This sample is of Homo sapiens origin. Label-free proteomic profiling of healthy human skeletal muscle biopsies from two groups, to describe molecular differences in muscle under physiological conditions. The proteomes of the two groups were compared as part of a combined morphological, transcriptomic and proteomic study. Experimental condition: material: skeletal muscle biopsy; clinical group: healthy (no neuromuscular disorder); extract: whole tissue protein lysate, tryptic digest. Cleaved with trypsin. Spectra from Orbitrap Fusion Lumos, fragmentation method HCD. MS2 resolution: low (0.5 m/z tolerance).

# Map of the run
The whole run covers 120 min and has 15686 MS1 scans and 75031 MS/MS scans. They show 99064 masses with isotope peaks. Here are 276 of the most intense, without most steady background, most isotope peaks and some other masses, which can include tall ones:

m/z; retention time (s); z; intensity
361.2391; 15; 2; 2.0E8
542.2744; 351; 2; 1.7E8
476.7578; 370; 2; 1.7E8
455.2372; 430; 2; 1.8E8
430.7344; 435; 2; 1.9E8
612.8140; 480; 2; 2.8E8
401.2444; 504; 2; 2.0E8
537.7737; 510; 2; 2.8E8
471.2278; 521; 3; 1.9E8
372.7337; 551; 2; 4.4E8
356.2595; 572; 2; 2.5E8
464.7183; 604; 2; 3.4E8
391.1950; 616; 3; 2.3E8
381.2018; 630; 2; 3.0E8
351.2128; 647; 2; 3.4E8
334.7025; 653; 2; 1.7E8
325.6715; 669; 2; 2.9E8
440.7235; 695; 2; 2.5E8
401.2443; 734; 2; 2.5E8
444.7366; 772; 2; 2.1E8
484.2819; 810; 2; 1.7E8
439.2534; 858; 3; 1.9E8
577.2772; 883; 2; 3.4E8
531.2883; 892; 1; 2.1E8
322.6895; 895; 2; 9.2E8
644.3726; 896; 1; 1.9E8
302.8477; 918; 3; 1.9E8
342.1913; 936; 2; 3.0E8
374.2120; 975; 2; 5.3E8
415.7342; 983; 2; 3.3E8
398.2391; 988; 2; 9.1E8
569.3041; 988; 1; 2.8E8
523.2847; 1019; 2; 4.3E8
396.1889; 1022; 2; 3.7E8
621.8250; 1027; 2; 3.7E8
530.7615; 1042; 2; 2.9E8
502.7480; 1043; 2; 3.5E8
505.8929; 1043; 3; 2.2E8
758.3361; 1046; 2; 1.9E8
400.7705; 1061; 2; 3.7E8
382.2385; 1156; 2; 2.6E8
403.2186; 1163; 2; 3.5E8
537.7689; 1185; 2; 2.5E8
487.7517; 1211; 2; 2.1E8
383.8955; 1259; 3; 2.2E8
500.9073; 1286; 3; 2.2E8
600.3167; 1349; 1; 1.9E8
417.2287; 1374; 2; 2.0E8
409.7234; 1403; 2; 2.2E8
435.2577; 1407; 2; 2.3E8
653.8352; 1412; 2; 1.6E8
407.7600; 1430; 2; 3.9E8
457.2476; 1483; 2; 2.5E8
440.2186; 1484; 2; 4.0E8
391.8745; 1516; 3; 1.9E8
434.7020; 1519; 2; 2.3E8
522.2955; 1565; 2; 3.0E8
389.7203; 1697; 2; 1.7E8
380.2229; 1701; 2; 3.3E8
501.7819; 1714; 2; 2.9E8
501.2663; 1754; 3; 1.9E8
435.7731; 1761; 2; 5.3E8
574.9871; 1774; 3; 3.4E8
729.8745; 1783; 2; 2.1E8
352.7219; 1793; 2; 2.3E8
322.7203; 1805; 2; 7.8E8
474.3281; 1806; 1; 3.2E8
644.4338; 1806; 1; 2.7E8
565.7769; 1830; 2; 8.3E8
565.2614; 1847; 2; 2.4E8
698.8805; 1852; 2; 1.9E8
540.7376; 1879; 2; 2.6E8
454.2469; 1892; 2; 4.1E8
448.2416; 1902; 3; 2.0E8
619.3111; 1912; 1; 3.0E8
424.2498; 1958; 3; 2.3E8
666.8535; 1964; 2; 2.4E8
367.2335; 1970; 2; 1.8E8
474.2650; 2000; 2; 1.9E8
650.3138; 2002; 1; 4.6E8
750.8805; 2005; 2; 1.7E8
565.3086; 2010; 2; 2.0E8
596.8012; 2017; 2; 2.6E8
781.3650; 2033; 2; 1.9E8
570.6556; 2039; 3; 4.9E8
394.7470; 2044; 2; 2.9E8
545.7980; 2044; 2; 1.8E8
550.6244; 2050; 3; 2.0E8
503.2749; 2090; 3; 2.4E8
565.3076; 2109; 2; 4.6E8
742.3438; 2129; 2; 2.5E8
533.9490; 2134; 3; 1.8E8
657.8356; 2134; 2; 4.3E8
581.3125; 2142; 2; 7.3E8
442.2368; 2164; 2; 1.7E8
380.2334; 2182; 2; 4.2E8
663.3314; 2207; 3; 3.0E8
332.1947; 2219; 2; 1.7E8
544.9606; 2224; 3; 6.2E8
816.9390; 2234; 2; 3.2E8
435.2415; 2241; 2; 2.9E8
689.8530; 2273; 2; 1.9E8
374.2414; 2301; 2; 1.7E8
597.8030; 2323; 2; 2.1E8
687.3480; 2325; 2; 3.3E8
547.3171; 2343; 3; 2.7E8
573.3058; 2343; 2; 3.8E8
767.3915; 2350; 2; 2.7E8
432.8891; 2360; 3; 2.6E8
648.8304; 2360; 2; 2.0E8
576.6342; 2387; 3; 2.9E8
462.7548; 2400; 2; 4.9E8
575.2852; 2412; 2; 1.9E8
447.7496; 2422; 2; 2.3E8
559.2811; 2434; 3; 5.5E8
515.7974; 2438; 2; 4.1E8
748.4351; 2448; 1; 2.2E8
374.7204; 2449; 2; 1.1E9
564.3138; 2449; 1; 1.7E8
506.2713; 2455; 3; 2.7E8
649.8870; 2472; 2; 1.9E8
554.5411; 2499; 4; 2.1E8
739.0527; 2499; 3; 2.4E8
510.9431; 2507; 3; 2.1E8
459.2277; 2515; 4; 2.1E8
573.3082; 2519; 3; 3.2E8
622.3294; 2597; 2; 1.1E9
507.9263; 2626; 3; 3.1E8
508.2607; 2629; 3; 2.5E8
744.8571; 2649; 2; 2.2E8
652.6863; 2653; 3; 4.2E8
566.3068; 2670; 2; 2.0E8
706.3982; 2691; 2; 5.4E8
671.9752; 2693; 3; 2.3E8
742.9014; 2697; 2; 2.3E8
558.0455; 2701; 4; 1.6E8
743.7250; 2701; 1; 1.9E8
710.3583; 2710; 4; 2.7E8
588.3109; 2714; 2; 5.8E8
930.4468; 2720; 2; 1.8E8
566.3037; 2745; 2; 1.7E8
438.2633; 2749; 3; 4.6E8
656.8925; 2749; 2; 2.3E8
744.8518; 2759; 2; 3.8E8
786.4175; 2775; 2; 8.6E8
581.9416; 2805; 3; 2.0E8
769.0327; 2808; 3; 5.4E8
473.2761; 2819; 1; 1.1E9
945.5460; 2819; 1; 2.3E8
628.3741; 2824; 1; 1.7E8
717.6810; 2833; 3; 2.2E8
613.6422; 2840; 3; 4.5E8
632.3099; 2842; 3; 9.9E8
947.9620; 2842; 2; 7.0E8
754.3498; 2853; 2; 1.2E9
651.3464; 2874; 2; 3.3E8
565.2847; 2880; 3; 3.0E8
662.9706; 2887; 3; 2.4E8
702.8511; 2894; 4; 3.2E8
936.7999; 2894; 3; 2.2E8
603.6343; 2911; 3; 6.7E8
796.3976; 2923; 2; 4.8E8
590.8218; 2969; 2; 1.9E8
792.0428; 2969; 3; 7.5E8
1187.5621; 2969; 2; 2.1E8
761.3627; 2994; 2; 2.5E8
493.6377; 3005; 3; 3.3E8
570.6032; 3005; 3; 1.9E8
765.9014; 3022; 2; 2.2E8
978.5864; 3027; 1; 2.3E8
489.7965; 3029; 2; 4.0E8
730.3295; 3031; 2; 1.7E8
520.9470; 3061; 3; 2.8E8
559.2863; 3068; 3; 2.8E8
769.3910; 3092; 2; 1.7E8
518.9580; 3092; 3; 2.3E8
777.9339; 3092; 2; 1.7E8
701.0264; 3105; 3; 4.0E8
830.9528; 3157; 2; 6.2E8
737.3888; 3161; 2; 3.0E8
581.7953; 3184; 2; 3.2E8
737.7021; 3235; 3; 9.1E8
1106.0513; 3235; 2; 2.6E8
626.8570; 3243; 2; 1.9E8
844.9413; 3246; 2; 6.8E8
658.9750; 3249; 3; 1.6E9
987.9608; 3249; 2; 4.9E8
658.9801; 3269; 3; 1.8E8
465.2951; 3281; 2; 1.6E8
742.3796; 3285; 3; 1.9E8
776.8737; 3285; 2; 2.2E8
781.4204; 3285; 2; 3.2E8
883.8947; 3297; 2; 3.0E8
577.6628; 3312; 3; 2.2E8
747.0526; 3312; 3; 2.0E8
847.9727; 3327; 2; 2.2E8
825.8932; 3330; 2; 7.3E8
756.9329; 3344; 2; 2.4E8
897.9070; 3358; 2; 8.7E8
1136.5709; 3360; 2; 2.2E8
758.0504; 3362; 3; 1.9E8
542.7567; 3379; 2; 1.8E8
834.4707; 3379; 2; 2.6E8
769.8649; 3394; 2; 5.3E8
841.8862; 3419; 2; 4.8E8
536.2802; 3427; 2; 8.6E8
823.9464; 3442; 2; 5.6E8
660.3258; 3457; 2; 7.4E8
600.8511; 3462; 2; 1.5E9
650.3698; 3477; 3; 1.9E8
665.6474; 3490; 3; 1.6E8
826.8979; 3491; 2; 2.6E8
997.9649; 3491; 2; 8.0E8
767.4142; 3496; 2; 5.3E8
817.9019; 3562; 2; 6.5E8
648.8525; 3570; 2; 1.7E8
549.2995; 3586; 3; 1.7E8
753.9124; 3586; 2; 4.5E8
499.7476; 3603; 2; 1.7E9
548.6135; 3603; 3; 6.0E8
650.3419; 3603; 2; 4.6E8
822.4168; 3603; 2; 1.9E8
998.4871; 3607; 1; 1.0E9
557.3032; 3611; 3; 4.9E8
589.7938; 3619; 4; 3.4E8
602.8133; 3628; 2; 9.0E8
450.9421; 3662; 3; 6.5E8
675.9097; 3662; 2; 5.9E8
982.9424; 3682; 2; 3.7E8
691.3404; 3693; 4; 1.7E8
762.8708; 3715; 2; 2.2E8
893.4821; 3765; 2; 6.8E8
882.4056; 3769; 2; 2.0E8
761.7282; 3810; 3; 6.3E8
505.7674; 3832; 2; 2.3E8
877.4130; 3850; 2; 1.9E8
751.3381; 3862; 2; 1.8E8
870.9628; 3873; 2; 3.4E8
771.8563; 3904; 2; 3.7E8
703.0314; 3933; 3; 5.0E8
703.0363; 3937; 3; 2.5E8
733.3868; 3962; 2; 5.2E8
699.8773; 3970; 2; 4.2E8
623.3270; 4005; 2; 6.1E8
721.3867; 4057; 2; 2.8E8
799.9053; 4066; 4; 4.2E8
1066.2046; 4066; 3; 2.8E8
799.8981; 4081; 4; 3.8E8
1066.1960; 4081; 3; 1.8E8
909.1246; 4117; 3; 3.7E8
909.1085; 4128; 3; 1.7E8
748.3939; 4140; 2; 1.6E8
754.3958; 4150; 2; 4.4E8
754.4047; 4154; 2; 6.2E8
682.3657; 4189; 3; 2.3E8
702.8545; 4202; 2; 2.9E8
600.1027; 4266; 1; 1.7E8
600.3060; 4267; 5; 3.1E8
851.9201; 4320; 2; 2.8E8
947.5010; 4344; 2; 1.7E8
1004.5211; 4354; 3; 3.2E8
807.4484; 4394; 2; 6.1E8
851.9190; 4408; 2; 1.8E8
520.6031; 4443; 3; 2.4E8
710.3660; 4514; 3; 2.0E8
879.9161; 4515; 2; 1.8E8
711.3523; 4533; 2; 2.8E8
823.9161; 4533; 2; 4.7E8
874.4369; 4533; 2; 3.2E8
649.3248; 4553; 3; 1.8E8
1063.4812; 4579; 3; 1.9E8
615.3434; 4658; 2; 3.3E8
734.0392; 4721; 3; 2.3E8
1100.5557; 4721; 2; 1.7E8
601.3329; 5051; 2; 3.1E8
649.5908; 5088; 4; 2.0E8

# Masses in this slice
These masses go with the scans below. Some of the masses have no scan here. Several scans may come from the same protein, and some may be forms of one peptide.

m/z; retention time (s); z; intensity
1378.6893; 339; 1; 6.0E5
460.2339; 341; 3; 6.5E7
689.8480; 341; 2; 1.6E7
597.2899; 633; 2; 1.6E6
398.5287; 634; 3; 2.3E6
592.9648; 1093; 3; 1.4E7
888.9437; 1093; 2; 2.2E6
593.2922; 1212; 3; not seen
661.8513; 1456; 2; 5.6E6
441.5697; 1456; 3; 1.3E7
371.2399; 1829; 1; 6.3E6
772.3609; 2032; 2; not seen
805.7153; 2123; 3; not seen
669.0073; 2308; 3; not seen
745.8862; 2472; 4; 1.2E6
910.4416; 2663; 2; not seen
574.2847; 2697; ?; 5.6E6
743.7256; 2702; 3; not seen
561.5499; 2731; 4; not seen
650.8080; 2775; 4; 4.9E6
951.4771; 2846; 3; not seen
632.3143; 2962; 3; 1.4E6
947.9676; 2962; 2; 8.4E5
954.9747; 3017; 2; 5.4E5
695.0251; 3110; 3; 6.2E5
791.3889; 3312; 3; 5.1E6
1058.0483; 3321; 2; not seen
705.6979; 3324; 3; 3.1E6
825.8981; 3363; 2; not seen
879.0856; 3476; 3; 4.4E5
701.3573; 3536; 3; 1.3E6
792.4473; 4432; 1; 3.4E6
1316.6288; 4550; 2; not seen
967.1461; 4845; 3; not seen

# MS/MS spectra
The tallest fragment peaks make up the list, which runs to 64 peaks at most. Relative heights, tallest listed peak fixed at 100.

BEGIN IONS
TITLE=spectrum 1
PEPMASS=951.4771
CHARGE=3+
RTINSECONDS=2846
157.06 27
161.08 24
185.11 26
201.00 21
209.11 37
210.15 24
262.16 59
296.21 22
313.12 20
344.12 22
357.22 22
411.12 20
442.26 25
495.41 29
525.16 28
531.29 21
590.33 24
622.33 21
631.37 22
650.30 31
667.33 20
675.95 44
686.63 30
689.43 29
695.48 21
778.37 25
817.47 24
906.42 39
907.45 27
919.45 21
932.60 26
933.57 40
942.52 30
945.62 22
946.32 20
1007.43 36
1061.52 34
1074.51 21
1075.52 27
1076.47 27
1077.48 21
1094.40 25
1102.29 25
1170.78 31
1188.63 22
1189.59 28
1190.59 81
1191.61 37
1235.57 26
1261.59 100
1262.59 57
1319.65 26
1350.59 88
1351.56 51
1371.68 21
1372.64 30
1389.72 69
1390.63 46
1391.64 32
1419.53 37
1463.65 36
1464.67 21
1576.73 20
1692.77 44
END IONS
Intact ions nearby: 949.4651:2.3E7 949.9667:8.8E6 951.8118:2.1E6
Labelled peaks: none made
Sequence: unknown

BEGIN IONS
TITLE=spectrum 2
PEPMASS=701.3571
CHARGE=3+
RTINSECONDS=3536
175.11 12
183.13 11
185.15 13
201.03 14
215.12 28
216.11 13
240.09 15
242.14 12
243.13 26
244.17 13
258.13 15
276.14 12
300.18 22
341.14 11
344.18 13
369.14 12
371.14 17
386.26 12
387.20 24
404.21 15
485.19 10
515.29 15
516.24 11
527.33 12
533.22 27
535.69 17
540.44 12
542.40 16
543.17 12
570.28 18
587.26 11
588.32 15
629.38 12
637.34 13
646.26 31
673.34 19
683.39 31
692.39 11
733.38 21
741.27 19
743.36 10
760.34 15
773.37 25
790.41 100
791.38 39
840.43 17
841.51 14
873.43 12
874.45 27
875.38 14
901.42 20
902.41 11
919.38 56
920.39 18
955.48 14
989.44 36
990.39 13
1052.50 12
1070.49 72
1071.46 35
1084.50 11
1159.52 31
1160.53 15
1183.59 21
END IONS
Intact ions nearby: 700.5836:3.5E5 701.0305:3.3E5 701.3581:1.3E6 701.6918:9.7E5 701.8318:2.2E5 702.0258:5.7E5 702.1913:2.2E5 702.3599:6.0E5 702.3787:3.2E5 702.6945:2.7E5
Labelled peaks: 276.14 -> y2 +EK; 404.21 -> y3 +Q; 533.22 -> y4 +E; 646.26 -> y5 +L; 733.38 -> y6 +S; 790.41 -> y7 +G; 919.38 -> y8 +E; 874.45 -> y15++; 242.14 -> b2 +IK; 371.14 -> b6++; 840.43 -> b7 +V; 955.48 -> b8 +D; 1070.49 -> b9 +D; 535.69 -> b9++; 1183.59 -> b10 +L; 258.13 -> y2-H2O; 773.37 -> y7-NH3; 901.42 -> y8-H2O; 1052.50 -> b9-H2O; 791.38 -> y7 isotope; 920.39 -> y8 isotope; 1071.46 -> b9 isotope
Sequence: IKLEQQ(deam)VDDLEGSLEQEK
How sure: low
Not ruled out: IKLEQ(deam)QVDDLEGSLEQEK (very low)

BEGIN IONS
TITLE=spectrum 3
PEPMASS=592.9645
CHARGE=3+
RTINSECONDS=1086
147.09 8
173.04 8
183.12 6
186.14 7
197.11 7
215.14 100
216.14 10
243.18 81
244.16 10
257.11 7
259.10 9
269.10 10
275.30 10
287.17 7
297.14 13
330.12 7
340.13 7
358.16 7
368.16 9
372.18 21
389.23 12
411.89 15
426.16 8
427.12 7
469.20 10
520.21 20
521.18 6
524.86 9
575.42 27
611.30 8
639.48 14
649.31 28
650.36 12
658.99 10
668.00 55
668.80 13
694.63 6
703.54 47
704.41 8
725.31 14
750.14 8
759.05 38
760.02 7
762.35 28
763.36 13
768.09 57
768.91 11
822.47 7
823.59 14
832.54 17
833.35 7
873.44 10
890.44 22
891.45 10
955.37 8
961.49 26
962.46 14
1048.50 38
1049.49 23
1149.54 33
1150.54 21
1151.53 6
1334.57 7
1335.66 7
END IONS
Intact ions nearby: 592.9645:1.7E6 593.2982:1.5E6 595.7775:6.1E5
Labelled peaks: 147.09 -> y1 +K; 275.30 -> y2 +K; 389.23 -> y3 +N; 520.21 -> y4 +M; 649.31 -> y5 +E; 762.35 -> y6 +I; 890.44 -> y7 +Q; 961.49 -> y8 +A; 1048.50 -> y9 +S; 524.86 -> y9++; 1149.54 -> y10 +T; 575.42 -> y10++; 611.30 -> y11++ +A; 639.48 -> y12++ +G; 1334.57 -> y13 +G; 668.00 -> y13++; 703.54 -> y14++ +A; 469.20 -> y14+++; 768.09 -> y15++ +E; 832.54 -> y16++ +E; 243.18 -> b2 +LE; 372.18 -> b3 +E; 257.11 -> y2-H2O; 873.44 -> y7-NH3; 658.99 -> y13-H2O++; 759.05 -> y15-H2O++; 823.59 -> y16-H2O++; 215.14 -> a2; 521.18 -> y4 isotope; 650.36 -> y5 isotope; 763.36 -> y6 isotope; 891.45 -> y7 isotope; 962.46 -> y8 isotope; 1049.49 -> y9 isotope; 1150.54 -> y10 isotope; 1335.66 -> y13 isotope
Sequence: LEEAGGATSAQIEMNKK
How sure: high

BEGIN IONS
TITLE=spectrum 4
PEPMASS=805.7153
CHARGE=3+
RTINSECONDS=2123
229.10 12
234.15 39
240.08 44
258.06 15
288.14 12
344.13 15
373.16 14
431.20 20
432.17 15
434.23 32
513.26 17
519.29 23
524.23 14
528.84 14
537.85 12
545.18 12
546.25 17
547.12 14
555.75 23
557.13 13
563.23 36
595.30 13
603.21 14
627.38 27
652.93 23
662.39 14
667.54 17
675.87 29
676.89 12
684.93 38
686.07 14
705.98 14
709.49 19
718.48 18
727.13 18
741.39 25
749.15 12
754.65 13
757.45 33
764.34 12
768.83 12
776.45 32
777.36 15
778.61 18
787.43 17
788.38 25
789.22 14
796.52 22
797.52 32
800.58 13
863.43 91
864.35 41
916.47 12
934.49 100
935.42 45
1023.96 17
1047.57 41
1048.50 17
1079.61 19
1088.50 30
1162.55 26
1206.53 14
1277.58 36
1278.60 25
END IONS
Labelled peaks: 234.15 -> y2 +SK; 434.23 -> y4 +TV; 563.23 -> y5 +E; 662.39 -> y6 +V; 776.45 -> y7 +N; 863.43 -> y8 +S; 934.49 -> y9 +A; 1047.57 -> y10 +L; 524.23 -> y10++; 1162.55 -> y11 +D; 1277.58 -> y12 +D; 1079.61 -> y19++; 258.06 -> b2 +EK; 513.26 -> b8++; 627.38 -> b10++ +ID; 684.93 -> b11++ +D; 741.39 -> b12++ +L; 546.25 -> y5-NH3; 916.47 -> y9-H2O; 240.08 -> b2-H2O; 603.21 -> b5-H2O; 675.87 -> b11-H2O++; 777.36 -> y7 isotope; 864.35 -> y8 isotope; 935.42 -> y9 isotope; 1048.50 -> y10 isotope; 1278.60 -> y12 isotope
Sequence: EKSEM(ox)KM(ox)EIDDLASNVETVSK
How sure: high

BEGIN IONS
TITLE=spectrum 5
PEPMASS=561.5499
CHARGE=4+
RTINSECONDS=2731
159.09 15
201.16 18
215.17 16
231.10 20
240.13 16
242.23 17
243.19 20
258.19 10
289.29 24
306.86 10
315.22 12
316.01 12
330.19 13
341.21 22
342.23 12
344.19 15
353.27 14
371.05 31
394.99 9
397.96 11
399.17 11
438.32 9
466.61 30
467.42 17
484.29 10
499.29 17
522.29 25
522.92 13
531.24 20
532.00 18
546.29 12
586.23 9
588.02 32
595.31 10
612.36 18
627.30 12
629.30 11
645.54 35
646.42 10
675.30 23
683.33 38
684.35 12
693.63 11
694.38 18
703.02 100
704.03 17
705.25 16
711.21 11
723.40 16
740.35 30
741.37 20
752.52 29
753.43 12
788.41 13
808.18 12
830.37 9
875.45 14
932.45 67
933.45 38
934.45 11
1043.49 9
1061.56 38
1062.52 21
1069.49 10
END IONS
Labelled peaks: 289.29 -> y2 +K(me)K; 546.29 -> y4 +QE; 675.30 -> y5 +E; 788.41 -> y6 +L; 875.45 -> y7 +S; 438.32 -> y7++; 932.45 -> y8 +G; 466.61 -> y8++; 1061.56 -> y9 +E; 531.24 -> y9++; 588.02 -> y10++ +L; 645.54 -> y11++ +D; 703.02 -> y12++ +D; 752.52 -> y13++ +V; 242.23 -> b2 +IK; 484.29 -> b4 +LE; 612.36 -> b5 +Q; 306.86 -> b5++; 740.35 -> b6 +Q; 371.05 -> b6++; 1069.49 -> b9 +VDD; 595.31 -> b5-NH3; 723.40 -> b6-NH3; 933.45 -> y8 isotope; 1062.52 -> y9 isotope
Sequence: IKLEQQVDDLEGSLEQEK(me)K
How sure: low
Not ruled out: IKLEQQVDDLEGSLEQE(me)KK (very low); IKLEQQVDDLEGSLE(me)QEKK (very low); IKLEQQVDDLEGSLEQEKK(me) (very low)

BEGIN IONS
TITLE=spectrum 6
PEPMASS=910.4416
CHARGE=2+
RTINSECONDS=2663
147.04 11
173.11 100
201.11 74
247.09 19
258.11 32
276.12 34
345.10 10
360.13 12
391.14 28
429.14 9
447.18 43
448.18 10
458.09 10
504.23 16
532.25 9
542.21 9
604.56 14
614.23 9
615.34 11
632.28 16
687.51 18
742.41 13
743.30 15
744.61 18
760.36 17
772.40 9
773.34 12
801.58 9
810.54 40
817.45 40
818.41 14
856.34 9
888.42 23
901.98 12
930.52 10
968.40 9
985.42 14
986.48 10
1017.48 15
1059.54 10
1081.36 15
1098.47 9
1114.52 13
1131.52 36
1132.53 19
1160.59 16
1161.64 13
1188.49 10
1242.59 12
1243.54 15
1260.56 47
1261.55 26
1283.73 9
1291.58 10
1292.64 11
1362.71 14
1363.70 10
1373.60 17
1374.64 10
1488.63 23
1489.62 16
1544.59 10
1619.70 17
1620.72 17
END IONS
Labelled peaks: 147.04 -> y1 +K; 276.12 -> y2 +E; 391.14 -> y3 +D; 504.23 -> y4 +L; 632.28 -> y5 +Q; 760.36 -> y6 +Q; 888.42 -> y7 +K; 1017.48 -> y8 +E; 1131.52 -> y9 +N; 1260.56 -> y10 +E; 1373.60 -> y11 +I; 687.51 -> y11++; 1488.63 -> y12 +D; 1619.70 -> y13 +M; 810.54 -> y13++; 201.11 -> b2 +SI; 447.18 -> b4 +MD; 1188.49 -> b10; 1544.59 -> b13 +QLD; 258.11 -> y2-H2O; 614.23 -> y5-H2O; 615.34 -> y5-NH3; 742.41 -> y6-H2O; 743.30 -> y6-NH3; 1114.52 -> y9-NH3; 1242.59 -> y10-H2O; 1243.54 -> y10-NH3; 429.14 -> b4-H2O; 542.21 -> b5-H2O; 173.11 -> a2; 532.25 -> a5; 448.18 -> b4 isotope; 1132.53 -> y9 isotope; 1261.55 -> y10 isotope; 1374.64 -> y11 isotope; 1489.62 -> y12 isotope; 1620.72 -> y13 isotope
Sequence: SIMDIENEKQQLDEK
How sure: high

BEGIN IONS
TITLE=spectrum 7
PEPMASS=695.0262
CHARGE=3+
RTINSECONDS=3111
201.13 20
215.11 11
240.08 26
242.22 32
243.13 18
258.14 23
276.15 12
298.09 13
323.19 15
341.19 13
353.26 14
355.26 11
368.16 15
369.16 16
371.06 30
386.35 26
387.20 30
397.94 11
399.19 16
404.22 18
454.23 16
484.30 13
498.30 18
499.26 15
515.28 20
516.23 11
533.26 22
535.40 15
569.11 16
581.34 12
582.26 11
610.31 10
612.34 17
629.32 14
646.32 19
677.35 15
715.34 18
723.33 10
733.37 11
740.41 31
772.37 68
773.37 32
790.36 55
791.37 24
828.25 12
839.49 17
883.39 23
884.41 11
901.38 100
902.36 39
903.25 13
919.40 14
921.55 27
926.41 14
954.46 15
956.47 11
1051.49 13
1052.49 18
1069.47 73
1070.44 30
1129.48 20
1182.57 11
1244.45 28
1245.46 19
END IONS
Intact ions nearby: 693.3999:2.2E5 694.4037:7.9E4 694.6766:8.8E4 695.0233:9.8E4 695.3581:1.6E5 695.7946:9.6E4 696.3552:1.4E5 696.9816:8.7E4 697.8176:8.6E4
Labelled peaks: 276.15 -> y2 +EK; 404.22 -> y3 +Q; 533.26 -> y4 +E; 646.32 -> y5 +L; 733.37 -> y6 +S; 790.36 -> y7 +G; 901.38 -> y8 +E(-h2o); 1129.48 -> y10 +DL; 1244.45 -> y11 +D; 921.55 -> y16++; 242.22 -> b2 +IK; 355.26 -> b3 +L; 484.30 -> b4 +E; 612.34 -> b5 +Q; 740.41 -> b6 +Q; 371.06 -> b6++; 839.49 -> b7 +V; 954.46 -> b8 +D; 1069.47 -> b9 +D; 535.40 -> b9++; 1182.57 -> b10 +L; 258.14 -> y2-H2O; 387.20 -> y3-NH3; 629.32 -> y5-NH3; 715.34 -> y6-H2O; 772.37 -> y7-H2O; 883.39 -> y8-H2O; 723.33 -> b6-NH3; 1051.49 -> b9-H2O; 773.37 -> y7-H2O isotope; 791.37 -> y7 isotope; 902.36 -> y8 isotope; 1070.44 -> b9 isotope; 1245.46 -> y11 isotope
Sequence: IKLEQQVDDLE(-h2o)GSLEQEK
How sure: fairly high

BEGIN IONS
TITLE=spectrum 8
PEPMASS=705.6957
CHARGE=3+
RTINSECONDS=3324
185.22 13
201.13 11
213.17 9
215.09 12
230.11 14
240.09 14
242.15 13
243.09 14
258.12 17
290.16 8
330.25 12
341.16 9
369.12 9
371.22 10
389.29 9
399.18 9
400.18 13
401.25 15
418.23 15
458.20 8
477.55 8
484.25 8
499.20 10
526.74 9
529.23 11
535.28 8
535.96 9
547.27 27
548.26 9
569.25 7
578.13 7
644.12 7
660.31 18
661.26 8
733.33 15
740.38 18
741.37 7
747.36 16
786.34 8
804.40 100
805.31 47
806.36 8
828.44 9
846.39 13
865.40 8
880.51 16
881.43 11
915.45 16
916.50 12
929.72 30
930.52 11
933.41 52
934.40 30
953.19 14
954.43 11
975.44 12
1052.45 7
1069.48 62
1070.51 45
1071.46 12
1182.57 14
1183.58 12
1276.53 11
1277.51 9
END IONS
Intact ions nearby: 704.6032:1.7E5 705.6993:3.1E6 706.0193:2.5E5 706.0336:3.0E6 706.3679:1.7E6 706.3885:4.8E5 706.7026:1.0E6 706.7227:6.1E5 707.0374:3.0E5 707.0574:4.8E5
Against scan 7, the neutral mass is about 32.01 Da heavier. Recurring here: scan 7's b2, b4, b6, b9, b9++ and b10. Moved by the same mass: that scan's y8 to 933.41, y11 to 1276.53.
Labelled peaks: 290.16 -> y2 +E(me)K; 418.23 -> y3 +Q; 547.27 -> y4 +E; 660.31 -> y5 +L; 747.36 -> y6 +S; 804.40 -> y7 +G; 933.41 -> y8 +E; 1276.53 -> y11 +DDL; 242.15 -> b2 +IK; 484.25 -> b4 +LE; 243.09 -> b4++; 740.38 -> b6 +QQ; 1069.48 -> b9 +VDD; 535.28 -> b9++; 1182.57 -> b10 +L; 400.18 -> y3-H2O; 529.23 -> y4-H2O; 786.34 -> y7-H2O; 915.45 -> y8-H2O; 458.20 -> y8-H2O++; 1052.45 -> b9-NH3; 526.74 -> b9-NH3++ or b9-H2O++; 548.26 -> y4 isotope; 661.26 -> y5 isotope; 741.37 -> b6 isotope; 805.31 -> y7 isotope; 916.50 -> y8-H2O isotope; 934.40 -> y8 isotope; 1070.51 -> b9 isotope; 1183.58 -> b10 isotope; 1277.51 -> y11 isotope
Sequence: IKLEQQVDDLEGSLEQE(me)K
How sure: medium
Not ruled out: IKLEQQVDDLEGSLEQEK(me) (very low)

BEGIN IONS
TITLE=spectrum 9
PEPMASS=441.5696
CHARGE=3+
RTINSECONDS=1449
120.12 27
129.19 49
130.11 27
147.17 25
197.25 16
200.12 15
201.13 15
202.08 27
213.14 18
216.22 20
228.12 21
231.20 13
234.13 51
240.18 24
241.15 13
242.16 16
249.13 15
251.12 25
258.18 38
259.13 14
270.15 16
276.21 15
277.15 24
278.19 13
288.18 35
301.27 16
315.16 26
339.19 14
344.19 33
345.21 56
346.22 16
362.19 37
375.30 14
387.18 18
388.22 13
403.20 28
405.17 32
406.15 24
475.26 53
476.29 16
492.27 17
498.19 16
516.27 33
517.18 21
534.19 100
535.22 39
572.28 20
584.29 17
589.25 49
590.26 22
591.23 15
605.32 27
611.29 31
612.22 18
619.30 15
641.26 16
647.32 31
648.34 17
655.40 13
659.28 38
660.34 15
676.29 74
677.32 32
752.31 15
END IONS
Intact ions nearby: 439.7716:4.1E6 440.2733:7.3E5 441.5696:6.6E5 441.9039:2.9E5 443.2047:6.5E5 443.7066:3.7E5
Labelled peaks: 147.17 -> y1 +K; 234.13 -> y2 +S; 362.19 -> y3 +Q; 475.26 -> y4 +L; 676.29 -> y6 +SN; 258.18 -> b2 +KE; 405.17 -> b3 +F; 534.19 -> b4 +E; 647.32 -> b5 +I; 387.18 -> b3-H2O; 516.27 -> b4-H2O; 589.25 -> y5 or b10++; 120.12 -> imm(F); 476.29 -> y4 isotope; 535.22 -> b4 isotope; 648.34 -> b5 isotope; 677.32 -> y6 isotope
Sequence: KEFEISNLQSK
How sure: high

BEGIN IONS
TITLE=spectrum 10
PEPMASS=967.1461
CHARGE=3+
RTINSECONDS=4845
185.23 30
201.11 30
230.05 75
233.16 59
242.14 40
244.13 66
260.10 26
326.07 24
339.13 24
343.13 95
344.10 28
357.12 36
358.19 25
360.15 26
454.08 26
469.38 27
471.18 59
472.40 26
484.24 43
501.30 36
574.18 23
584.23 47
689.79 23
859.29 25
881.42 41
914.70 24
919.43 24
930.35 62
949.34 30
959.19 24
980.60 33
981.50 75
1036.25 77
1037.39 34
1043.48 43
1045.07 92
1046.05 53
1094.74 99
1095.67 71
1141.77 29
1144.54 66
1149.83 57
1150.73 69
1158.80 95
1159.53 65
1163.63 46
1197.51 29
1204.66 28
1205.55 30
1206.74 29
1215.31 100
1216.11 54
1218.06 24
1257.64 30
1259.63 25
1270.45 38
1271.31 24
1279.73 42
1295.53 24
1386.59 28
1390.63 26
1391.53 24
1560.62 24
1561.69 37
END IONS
Labelled peaks: 260.10 -> y2 +IK; 501.30 -> y4 +QL; 360.15 -> y6++ +CD; 1204.66 -> y10; 1390.63 -> y12 +AD; 1560.62 -> y14 +GL; 881.42 -> y16++ +AE; 1045.07 -> y19++ +QAE; 1094.74 -> y20++ +V; 1158.80 -> y21++ +Q; 1215.31 -> y22++ +L; 230.05 -> b2 +ND; 343.13 -> b3 +L; 471.18 -> b4 +Q; 584.23 -> b5 +L; 242.14 -> y2-H2O; 326.07 -> b3-NH3; 454.08 -> b4-NH3; 689.79 -> b13-H2O++; 1391.53 -> y12 isotope
Sequence: NDLQLQVQAEAEGLADAEERCDQLIK
How sure: high

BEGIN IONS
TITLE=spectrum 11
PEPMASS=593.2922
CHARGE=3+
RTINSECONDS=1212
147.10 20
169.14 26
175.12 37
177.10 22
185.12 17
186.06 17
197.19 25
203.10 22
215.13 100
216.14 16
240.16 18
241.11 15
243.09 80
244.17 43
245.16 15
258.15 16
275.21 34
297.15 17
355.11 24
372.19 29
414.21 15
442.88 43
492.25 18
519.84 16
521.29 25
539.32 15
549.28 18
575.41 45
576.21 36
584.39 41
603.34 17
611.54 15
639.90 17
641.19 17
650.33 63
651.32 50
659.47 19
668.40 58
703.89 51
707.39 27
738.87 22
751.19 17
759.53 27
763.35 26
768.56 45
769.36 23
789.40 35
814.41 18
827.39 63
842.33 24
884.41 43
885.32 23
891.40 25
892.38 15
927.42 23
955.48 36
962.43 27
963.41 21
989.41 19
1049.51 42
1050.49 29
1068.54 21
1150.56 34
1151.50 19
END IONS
Against scan 3, the neutral mass is about 0.98 Da heavier. The peaks in common include scan 3's b3, y1, y2, y11++, y12++, y13++, y14++ and y15++.
Labelled peaks: 147.10 -> y1 +K; 275.21 -> y2 +K; 521.29 -> y4 +MN(deam); 650.33 -> y5 +E; 763.35 -> y6 +I; 891.40 -> y7 +Q; 962.43 -> y8 +A; 1049.51 -> y9 +S; 1150.56 -> y10 +T; 611.54 -> y11++ +A; 639.90 -> y12++ +G; 668.40 -> y13++ +G; 703.89 -> y14++ +A; 768.56 -> y15++ +E; 243.09 -> b2 +LE; 372.19 -> b3 +E; 258.15 -> y2-NH3; 659.47 -> y13-H2O++; 759.53 -> y15-H2O++; 539.32 -> b6-H2O; 215.13 -> a2; 892.38 -> y7 isotope; 963.41 -> y8 isotope; 1050.49 -> y9 isotope; 1151.50 -> y10 isotope
Sequence: LEEAGGATSAQIEMN(deam)KK
How sure: fairly high

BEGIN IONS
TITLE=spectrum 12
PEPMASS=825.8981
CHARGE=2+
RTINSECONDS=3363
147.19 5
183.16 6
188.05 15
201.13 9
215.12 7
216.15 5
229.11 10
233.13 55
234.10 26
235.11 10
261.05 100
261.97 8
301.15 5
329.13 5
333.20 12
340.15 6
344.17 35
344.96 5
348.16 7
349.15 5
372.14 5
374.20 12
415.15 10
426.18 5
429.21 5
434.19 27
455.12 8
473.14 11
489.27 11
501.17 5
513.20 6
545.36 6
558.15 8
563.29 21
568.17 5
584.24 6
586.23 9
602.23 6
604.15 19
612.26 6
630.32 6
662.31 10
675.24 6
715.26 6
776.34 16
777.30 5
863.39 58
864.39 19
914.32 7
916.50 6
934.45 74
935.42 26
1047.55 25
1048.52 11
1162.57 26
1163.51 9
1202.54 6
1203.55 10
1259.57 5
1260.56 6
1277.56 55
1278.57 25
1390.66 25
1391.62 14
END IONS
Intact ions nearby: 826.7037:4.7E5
Compared with scan 4, this peptide measures about 764.34 Da lighter. Recurring here: scan 4's y5, y6, y7, y8, y9, y10, y11 and y12.
Labelled peaks: 147.19 -> y1 +K; 234.10 -> y2 +S; 333.20 -> y3 +V; 434.19 -> y4 +T; 563.29 -> y5 +E; 662.31 -> y6 +V; 776.34 -> y7 +N; 863.39 -> y8 +S; 934.45 -> y9 +A; 1047.55 -> y10 +L; 1162.57 -> y11 +D; 1277.56 -> y12 +D; 1390.66 -> y13 +I; 261.05 -> b2 +ME; 374.20 -> b3 +I; 489.27 -> b4 +D; 604.15 -> b5 +D; 545.36 -> y5-H2O; 916.50 -> y9-H2O; 1259.57 -> y12-H2O; 1260.56 -> y12-NH3; 630.32 -> y12-H2O++; 586.23 -> b5-H2O; 233.13 -> a2; 777.30 -> y7 isotope; 864.39 -> y8 isotope; 935.42 -> y9 isotope; 1048.52 -> y10 isotope; 1163.51 -> y11 isotope; 1278.57 -> y12 isotope; 1391.62 -> y13 isotope
Sequence: MEIDDLASNVETVSK
How sure: high

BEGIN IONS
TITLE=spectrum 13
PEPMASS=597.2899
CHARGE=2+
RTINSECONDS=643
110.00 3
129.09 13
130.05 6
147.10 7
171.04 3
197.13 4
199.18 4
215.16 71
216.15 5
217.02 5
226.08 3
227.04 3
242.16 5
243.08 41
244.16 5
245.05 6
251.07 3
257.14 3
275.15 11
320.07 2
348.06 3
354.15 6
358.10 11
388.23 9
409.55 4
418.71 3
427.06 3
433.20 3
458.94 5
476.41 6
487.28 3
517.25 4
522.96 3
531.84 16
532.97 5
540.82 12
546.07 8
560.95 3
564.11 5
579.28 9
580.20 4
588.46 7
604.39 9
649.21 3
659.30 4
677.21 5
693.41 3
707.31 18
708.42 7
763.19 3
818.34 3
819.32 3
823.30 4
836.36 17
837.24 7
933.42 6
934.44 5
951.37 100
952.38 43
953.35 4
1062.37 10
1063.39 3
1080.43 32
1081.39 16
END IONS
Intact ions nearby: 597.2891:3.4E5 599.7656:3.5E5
Labelled peaks: 147.10 -> y1 +K; 275.15 -> y2 +K; 388.23 -> y3 +L; 517.25 -> y4 +E; 604.39 -> y5 +S; 707.31 -> y6 +C; 354.15 -> y6++; 836.36 -> y7 +E; 418.71 -> y7++; 951.37 -> y8 +D; 1080.43 -> y9 +E; 540.82 -> y9++; 243.08 -> b2 +LE; 358.10 -> b3 +D; 487.28 -> b4 +E; 677.21 -> b6 +CS; 129.09 -> y1-H2O; 257.14 -> y2-H2O; 818.34 -> y7-H2O; 933.42 -> y8-H2O; 1062.37 -> y9-H2O; 531.84 -> y9-H2O++; 215.16 -> a2; 649.21 -> a6; 708.42 -> y6 isotope; 837.24 -> y7 isotope; 952.38 -> y8 isotope; 1081.39 -> y9 isotope
Sequence: LEDECSELKK
How sure: high

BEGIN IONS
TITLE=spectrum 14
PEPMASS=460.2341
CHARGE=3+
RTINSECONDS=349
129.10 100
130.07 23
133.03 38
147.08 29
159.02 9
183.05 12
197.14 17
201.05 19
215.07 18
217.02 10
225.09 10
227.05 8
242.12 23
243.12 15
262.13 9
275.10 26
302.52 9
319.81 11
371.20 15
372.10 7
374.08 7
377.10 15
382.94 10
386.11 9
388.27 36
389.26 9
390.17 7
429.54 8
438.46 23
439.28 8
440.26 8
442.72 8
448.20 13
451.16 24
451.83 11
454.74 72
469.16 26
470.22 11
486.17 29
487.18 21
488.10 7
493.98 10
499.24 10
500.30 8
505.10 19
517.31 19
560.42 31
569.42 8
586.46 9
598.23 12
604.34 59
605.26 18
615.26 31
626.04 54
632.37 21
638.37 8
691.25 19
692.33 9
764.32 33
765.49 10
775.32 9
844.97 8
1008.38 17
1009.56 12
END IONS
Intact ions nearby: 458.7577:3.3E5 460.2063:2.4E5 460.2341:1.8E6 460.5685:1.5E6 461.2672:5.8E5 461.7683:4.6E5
Against scan 13, this peptide measures about 185.12 Da heavier. Recurring here: that scan's y1, y2, y3, y4 and y5.
Labelled peaks: 147.08 -> y1 +K; 275.10 -> y2 +K; 388.27 -> y3 +L; 517.31 -> y4 +E; 604.34 -> y5 +S; 302.52 -> y5++; 764.32 -> y6 +C(cam); 382.94 -> y6++; 1008.38 -> y8 +DE; 569.42 -> y9++ +E; 626.04 -> y10++ +L; 242.12 -> b2 +KL; 371.20 -> b3 +E; 486.17 -> b4 +D; 615.26 -> b5 +E; 775.32 -> b6 +C(cam); 129.10 -> y1-H2O; 499.24 -> y4-H2O; 560.42 -> y9-H2O++; 225.09 -> b2-NH3; 469.16 -> b4-NH3; 389.26 -> y3 isotope; 470.22 -> b4-NH3 isotope; 605.26 -> y5 isotope; 765.49 -> y6 isotope; 1009.56 -> y8 isotope
Sequence: KLEDEC(cam)SELKK
How sure: high

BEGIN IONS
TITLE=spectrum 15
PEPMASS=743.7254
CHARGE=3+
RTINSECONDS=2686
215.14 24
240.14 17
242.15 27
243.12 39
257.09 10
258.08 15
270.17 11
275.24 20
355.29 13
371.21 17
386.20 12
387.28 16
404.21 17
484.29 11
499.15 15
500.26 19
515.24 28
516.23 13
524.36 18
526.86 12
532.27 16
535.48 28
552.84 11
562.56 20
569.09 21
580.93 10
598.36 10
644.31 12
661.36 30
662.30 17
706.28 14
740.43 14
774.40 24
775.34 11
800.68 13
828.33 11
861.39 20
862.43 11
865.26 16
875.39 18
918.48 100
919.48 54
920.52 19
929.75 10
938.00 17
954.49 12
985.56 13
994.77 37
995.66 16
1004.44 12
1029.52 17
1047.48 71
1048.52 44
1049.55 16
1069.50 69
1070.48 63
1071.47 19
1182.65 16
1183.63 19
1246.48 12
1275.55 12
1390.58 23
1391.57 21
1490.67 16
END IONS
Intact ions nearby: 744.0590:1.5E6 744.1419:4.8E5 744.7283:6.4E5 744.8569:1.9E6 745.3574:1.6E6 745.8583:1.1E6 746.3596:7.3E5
Compared with scan 7, this peptide measures about 146.10 Da heavier. Shared peaks include that scan's b3, b4, b6, b6++, b8, b9, b9++ and b10. Moved by the same mass, divided by the ion's charge: scan 7's y8 to 1047.48 (y9 here), y10 to 1275.55 (y11 here), y11 to 1390.58 (y12 here), y16++ to 994.77 (y17++ here).
Labelled peaks: 275.24 -> y2 +KK; 404.21 -> y3 +E; 532.27 -> y4 +Q; 661.36 -> y5 +E; 774.40 -> y6 +L; 861.39 -> y7 +S; 918.48 -> y8 +G; 1047.48 -> y9 +E; 524.36 -> y9++; 580.93 -> y10++ +L; 1275.55 -> y11 +D; 1390.58 -> y12 +D; 938.00 -> y16++; 994.77 -> y17++ +L; 706.28 -> y18+++ +K; 242.15 -> b2 +IK; 355.29 -> b3 +L; 484.29 -> b4 +E; 243.12 -> b4++; 740.43 -> b6 +QQ; 371.21 -> b6++; 954.49 -> b8 +VD; 1069.50 -> b9 +D; 535.48 -> b9++; 1182.65 -> b10 +L; 386.20 -> y3-H2O; 644.31 -> y5-NH3; 1029.52 -> y9-H2O; 985.56 -> y17-H2O++; 515.24 -> y4-NH3 or y9-H2O++; 662.30 -> y5 isotope; 775.34 -> y6 isotope; 862.43 -> y7 isotope; 919.48 -> y8 isotope; 1048.52 -> y9 isotope; 1391.57 -> y12 isotope
Sequence: IKLEQQVDDLEGSLEQEKK
How sure: high

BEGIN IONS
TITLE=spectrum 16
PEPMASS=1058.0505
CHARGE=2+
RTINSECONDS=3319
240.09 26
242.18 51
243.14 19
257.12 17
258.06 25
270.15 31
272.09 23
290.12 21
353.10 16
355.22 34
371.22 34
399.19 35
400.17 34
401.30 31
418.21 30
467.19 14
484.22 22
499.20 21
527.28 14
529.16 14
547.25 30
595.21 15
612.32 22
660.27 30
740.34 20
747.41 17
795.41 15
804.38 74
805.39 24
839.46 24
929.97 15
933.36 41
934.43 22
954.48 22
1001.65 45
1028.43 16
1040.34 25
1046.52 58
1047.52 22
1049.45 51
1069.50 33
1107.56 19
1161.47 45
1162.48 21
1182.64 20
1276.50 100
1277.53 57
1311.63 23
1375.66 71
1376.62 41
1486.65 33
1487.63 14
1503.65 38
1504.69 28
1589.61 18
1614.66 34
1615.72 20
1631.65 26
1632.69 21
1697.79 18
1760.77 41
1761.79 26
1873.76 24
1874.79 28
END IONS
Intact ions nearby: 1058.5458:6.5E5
Against scan 7, the neutral mass is about 32.03 Da heavier. The peaks in common include scan 7's b3, b4, b5, b6, b7, b8, b9 and b10. Shifted by that mass: that scan's y8 to 933.36, y10 to 1161.47, y11 to 1276.50.
Labelled peaks: 290.12 -> y2 +E(me)K; 418.21 -> y3 +Q; 547.25 -> y4 +E; 660.27 -> y5 +L; 747.41 -> y6 +S; 804.38 -> y7 +G; 933.36 -> y8 +E; 1046.52 -> y9 +L; 1161.47 -> y10 +D; 1276.50 -> y11 +D; 1375.66 -> y12 +V; 1503.65 -> y13 +Q; 1631.65 -> y14 +Q; 1760.77 -> y15 +E; 1873.76 -> y16 +L; 1001.65 -> y17++ +K; 242.18 -> b2 +IK; 355.22 -> b3 +L; 484.22 -> b4 +E; 612.32 -> b5 +Q; 740.34 -> b6 +Q; 839.46 -> b7 +V; 954.48 -> b8 +D; 1069.50 -> b9 +D; 1182.64 -> b10 +L; 1311.63 -> b11 +E; 1697.79 -> b15; 272.09 -> y2-H2O; 529.16 -> y4-H2O; 1028.43 -> y9-H2O; 1486.65 -> y13-NH3; 1614.66 -> y14-NH3; 467.19 -> b4-NH3; 595.21 -> b5-NH3; 1049.45 -> precursor-H2O++; 805.39 -> y7 isotope; 934.43 -> y8 isotope; 1047.52 -> y9 isotope; 1162.48 -> y10 isotope; 1277.53 -> y11 isotope; 1376.62 -> y12 isotope; 1487.63 -> y13-NH3 isotope; 1504.69 -> y13 isotope; 1615.72 -> y14-NH3 isotope; 1632.69 -> y14 isotope; 1761.79 -> y15 isotope; 1874.79 -> y16 isotope
Sequence: IKLEQQVDDLEGSLEQE(me)K
How sure: medium
Not ruled out: IKLEQQVDDLEGSLEQEK(me) (very low)

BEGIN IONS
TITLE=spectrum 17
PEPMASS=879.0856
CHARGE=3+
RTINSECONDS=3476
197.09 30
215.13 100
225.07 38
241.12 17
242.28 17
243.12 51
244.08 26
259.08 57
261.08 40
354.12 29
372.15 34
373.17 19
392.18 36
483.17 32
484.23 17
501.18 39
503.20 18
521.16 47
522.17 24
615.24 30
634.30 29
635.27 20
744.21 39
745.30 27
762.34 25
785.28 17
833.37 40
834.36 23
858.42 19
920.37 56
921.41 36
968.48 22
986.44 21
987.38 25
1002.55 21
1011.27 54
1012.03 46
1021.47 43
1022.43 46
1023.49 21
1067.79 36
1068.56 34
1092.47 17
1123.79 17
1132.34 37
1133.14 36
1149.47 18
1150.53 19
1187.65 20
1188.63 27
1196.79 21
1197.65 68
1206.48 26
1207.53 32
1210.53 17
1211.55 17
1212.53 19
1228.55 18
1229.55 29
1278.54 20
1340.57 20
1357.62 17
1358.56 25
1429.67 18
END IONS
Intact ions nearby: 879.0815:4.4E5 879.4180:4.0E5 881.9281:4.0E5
Labelled peaks: none made
Sequence: none found

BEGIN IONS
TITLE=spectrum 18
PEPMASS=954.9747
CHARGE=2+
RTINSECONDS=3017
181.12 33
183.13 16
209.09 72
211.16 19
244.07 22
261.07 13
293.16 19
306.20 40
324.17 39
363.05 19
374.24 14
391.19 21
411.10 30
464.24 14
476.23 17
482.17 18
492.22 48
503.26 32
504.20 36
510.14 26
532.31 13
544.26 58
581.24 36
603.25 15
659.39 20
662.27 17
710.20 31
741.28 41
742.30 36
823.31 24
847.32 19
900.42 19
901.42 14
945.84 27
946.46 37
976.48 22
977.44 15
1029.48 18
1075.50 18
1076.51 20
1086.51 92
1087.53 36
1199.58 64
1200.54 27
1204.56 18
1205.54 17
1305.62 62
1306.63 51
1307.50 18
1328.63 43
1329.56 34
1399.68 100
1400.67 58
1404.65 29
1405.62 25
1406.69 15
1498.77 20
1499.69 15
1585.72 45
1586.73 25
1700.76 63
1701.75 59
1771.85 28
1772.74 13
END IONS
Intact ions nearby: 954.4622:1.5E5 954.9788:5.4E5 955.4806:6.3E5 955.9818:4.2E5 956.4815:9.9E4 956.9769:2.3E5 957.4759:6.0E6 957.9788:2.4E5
Labelled peaks: 544.26 -> y4; 659.39 -> y5 +D; 900.42 -> y7 +QI; 1029.48 -> y8 +E; 1086.51 -> y9 +G; 1199.58 -> y10 +L; 1328.63 -> y11 +E; 1399.68 -> y12 +A; 1498.77 -> y13 +V; 1585.72 -> y14 +S; 1700.76 -> y15 +D; 1771.85 -> y16 +A; 209.09 -> b2 +HA; 324.17 -> b3 +D; 411.10 -> b4 +S; 510.14 -> b5 +V; 581.24 -> b6 +A; 710.20 -> b7 +E; 823.31 -> b8 +L; 492.22 -> b5-H2O; 181.12 -> a2; 482.17 -> a5; 946.46 -> precursor-H2O++; 901.42 -> y7 isotope; 1087.53 -> y9 isotope; 1200.54 -> y10 isotope; 1329.56 -> y11 isotope; 1400.67 -> y12 isotope; 1499.69 -> y13 isotope; 1586.73 -> y14 isotope; 1701.75 -> y15 isotope; 1772.74 -> y16 isotope
Sequence: HADSVAELGEQIDNLQR(me)
How sure: fairly high

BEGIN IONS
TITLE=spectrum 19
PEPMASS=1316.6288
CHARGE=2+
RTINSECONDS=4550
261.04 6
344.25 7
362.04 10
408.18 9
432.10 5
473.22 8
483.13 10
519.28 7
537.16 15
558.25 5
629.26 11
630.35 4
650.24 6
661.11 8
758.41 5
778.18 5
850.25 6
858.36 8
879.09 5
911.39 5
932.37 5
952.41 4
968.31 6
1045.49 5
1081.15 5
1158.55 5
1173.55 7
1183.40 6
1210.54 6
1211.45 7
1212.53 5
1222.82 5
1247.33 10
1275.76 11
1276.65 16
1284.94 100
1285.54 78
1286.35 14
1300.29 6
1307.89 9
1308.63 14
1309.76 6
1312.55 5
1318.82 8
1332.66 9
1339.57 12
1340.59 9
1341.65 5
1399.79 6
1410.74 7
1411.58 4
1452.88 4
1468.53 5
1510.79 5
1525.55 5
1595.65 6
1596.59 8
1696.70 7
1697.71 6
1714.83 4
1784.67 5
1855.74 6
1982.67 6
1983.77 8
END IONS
Labelled peaks: 261.04 -> y2 +NK; 408.18 -> y3 +M(ox); 537.16 -> y4 +E; 650.24 -> y5 +I; 778.18 -> y6 +Q; 483.13 -> b4; 968.31 -> b8; 1210.54 -> b10 +LE; 1339.57 -> b11 +E; 1410.74 -> b12 +A; 1595.65 -> b15 +GGA; 1696.70 -> b16 +T; 519.28 -> y4-H2O; 1276.65 -> y13-NH3; 1307.89 -> precursor-H2O++; 1340.59 -> b11 isotope; 1411.58 -> b12 isotope; 1697.71 -> b16 isotope
Sequence: ELE(-h2o)EISERLEEAGGATSAQIEM(ox)NK
How sure: very low
Not ruled out: E(-h2o)LEEISERLEEAGGATSAQIEM(ox)NK (very low); ELEEIS(-h2o)ERLEEAGGATSAQIEM(ox)NK (very low); ELEE(-h2o)ISERLEEAGGATSAQIEM(ox)NK (very low)

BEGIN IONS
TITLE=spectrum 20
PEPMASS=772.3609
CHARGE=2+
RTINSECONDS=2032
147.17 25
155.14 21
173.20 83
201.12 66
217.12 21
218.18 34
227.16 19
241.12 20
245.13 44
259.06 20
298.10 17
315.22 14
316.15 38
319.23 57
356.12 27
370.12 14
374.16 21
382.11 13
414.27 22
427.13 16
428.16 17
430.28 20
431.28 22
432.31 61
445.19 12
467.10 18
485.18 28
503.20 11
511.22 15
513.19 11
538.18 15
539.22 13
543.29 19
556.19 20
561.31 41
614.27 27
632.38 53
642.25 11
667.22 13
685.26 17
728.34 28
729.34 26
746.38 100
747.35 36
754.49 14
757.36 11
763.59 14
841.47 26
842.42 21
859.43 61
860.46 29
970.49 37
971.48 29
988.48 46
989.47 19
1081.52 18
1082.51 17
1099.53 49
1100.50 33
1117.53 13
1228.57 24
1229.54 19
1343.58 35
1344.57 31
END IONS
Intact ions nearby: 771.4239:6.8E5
Labelled peaks: 147.17 -> y1 +K; 218.18 -> y2 +A; 319.23 -> y3 +T; 432.31 -> y4 +L; 561.31 -> y5 +E; 632.38 -> y6 +A; 746.38 -> y7 +N; 859.43 -> y8 +I; 430.28 -> y8++; 988.48 -> y9 +E; 1099.53 -> y10 +E(-h2o); 1228.57 -> y11 +E; 1343.58 -> y12 +D; 201.12 -> b2 +AE; 316.15 -> b3 +D; 445.19 -> b4 +E; 556.19 -> b5 +E(-h2o); 685.26 -> b6 +E; 414.27 -> y4-H2O; 543.29 -> y5-H2O; 841.47 -> y8-H2O; 1081.52 -> y10-H2O; 298.10 -> b3-H2O; 427.13 -> b4-H2O; 428.16 -> b4-NH3; 538.18 -> b5-H2O; 667.22 -> b6-H2O; 173.20 -> a2; 763.59 -> precursor-H2O++; 747.35 -> y7 isotope; 860.46 -> y8 isotope; 989.47 -> y9 isotope; 1100.50 -> y10 isotope; 1229.54 -> y11 isotope; 1344.57 -> y12 isotope
Sequence: AEDEE(-h2o)EINAELTAK
How sure: fairly high

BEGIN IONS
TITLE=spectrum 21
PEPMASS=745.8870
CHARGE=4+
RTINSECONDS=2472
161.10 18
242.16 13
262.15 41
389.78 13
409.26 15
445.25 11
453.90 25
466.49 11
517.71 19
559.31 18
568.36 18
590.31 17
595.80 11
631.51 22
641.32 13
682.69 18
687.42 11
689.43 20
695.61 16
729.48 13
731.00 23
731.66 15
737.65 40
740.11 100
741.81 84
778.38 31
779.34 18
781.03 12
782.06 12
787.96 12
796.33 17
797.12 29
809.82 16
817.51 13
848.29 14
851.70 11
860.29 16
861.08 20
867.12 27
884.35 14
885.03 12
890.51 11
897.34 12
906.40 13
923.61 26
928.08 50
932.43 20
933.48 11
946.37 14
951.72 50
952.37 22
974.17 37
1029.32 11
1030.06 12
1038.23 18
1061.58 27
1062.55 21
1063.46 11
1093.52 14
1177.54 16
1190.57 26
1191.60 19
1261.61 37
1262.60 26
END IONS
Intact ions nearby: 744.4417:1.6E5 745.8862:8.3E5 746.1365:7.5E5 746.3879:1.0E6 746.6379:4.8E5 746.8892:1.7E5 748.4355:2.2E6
Labelled peaks: none made
Sequence: none found

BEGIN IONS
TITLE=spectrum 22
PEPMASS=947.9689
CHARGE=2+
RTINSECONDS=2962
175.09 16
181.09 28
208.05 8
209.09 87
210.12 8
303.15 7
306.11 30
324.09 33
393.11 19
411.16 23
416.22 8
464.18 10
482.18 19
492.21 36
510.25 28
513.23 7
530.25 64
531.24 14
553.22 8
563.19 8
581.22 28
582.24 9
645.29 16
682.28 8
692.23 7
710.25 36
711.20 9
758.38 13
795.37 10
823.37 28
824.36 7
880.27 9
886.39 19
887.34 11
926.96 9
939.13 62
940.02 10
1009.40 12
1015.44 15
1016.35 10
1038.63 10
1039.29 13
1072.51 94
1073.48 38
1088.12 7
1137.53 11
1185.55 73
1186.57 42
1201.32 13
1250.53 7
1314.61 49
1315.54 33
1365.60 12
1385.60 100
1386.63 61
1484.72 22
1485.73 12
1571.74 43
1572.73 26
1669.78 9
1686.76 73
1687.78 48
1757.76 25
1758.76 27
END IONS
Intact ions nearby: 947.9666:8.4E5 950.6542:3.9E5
Relative to scan 18, the neutral mass is about 14.01 Da lighter. Shared peaks include that scan's b2, b3, b4, b5, b6, b7 and b8. Shifted by that mass: that scan's y4 to 530.25, y5 to 645.29, y7 to 886.39, y8 to 1015.44, y9 to 1072.51.
Labelled peaks: 175.09 -> y1 +R; 303.15 -> y2 +Q; 416.22 -> y3 +L; 530.25 -> y4 +N; 645.29 -> y5 +D; 758.38 -> y6 +I; 886.39 -> y7 +Q; 1015.44 -> y8 +E; 1072.51 -> y9 +G; 1185.55 -> y10 +L; 1314.61 -> y11 +E; 1385.60 -> y12 +A; 1484.72 -> y13 +V; 1571.74 -> y14 +S; 1686.76 -> y15 +D; 1757.76 -> y16 +A; 209.09 -> b2 +HA; 324.09 -> b3 +D; 411.16 -> b4 +S; 510.25 -> b5 +V; 581.22 -> b6 +A; 710.25 -> b7 +E; 823.37 -> b8 +L; 880.27 -> b9 +G; 1009.40 -> b10 +E; 1137.53 -> b11 +Q; 1250.53 -> b12 +I; 1365.60 -> b13 +D; 513.23 -> y4-NH3; 1669.78 -> y15-NH3; 306.11 -> b3-H2O; 393.11 -> b4-H2O; 492.21 -> b5-H2O; 563.19 -> b6-H2O; 692.23 -> b7-H2O; 181.09 -> a2; 482.18 -> a5; 553.22 -> a6; 682.28 -> a7; 795.37 -> a8; 939.13 -> precursor-H2O++; 531.24 -> y4 isotope; 582.24 -> b6 isotope; 711.20 -> b7 isotope; 824.36 -> b8 isotope; 887.34 -> y7 isotope; 1016.35 -> y8 isotope; 1073.48 -> y9 isotope; 1186.57 -> y10 isotope; 1315.54 -> y11 isotope; 1386.63 -> y12 isotope; 1485.73 -> y13 isotope; 1572.73 -> y14 isotope; 1687.78 -> y15 isotope; 1758.76 -> y16 isotope
Sequence: HADSVAELGEQIDNLQR
How sure: high

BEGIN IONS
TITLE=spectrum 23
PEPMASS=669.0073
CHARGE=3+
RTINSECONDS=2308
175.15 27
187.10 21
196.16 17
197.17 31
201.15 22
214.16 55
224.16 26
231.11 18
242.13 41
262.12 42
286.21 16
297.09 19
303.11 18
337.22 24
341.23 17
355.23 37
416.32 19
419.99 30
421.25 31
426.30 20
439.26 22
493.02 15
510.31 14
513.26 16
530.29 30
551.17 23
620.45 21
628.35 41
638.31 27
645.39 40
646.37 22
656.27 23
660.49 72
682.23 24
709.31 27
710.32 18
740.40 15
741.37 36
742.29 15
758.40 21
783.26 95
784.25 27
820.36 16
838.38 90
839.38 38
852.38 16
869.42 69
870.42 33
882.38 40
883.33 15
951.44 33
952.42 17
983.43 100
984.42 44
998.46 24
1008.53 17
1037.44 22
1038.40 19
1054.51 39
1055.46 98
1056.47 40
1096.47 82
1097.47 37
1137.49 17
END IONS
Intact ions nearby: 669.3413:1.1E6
Labelled peaks: none made
Sequence: none found

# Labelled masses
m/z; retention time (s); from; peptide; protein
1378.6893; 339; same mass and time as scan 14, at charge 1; KLEDEC(cam)SELKK; MYH2 (or a close relative)
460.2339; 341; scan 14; KLEDEC(cam)SELKK; MYH2 (or a close relative)
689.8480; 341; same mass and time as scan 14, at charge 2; KLEDEC(cam)SELKK; MYH2 (or a close relative)
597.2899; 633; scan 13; LEDECSELKK; MYH2 (or a close relative)
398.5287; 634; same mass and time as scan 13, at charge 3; LEDECSELKK; MYH2 (or a close relative)
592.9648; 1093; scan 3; LEEAGGATSAQIEMNKK; MYH2 (or a close relative)
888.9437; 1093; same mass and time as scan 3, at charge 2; LEEAGGATSAQIEMNKK; MYH2 (or a close relative)
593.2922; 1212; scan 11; LEEAGGATSAQIEMN(deam)KK; MYH2 (or a close relative)
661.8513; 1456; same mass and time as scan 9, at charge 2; KEFEISNLQSK; MYH2
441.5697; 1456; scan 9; KEFEISNLQSK; MYH2
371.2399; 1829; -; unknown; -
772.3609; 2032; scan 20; AEDEE(-h2o)EINAELTAK; MYH2 (or a close relative)
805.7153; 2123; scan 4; EKSEM(ox)KM(ox)EIDDLASNVETVSK; MYH2
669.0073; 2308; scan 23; unknown; -
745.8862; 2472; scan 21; unknown; -
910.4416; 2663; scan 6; SIMDIENEKQQLDEK; MYH2
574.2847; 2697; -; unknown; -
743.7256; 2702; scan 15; IKLEQQVDDLEGSLEQEKK; MYH2 (or a close relative)
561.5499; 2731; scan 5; IKLEQQVDDLEGSLEQEK(me)K (site uncertain); MYH2 (or a close relative)
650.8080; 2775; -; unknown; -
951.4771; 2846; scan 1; unknown; -
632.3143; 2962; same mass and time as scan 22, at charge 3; HADSVAELGEQIDNLQR; MYH2 (or a close relative)
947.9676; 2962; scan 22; HADSVAELGEQIDNLQR; MYH2 (or a close relative)
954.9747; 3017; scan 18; HADSVAELGEQIDNLQR(me); MYH2 (or a close relative)
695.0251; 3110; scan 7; IKLEQQVDDLE(-h2o)GSLEQEK; MYH2 (or a close relative)
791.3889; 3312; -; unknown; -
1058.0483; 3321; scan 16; IKLEQQVDDLEGSLEQE(me)K (site uncertain); MYH2 (or a close relative)
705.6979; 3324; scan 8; IKLEQQVDDLEGSLEQE(me)K (site uncertain); MYH2 (or a close relative)
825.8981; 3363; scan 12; MEIDDLASNVETVSK; MYH2
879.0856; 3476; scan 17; unknown; -
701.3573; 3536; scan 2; IKLEQQ(deam)VDDLEGSLEQEK (only a guess); MYH2 (or a close relative), if the peptide is right
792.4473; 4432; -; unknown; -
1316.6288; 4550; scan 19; ELE(-h2o)EISERLEEAGGATSAQIEM(ox)NK (only a guess); MYH2 (or a close relative), if the peptide is right
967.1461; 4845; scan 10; NDLQLQVQAEAEGLADAEERCDQLIK; MYH2

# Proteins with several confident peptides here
- Scans 3, 4, 5, 6, 7, 8, 9, 10, 11, 12, 13, 14, 15, 16, 18, 20 and 22: 12 peptides of Myosin-2 (MYH2, Q9UKX2). These scans cover residues 891-916, 932-945, 948-958, 1031-1049, 1071-1085, 1089-1099, 1156-1172, 1202-1218 and 1226-1246 of its 1941 residues. 7 of the peptides could also come from a close relative. Scans 2 and 19 may belong here too.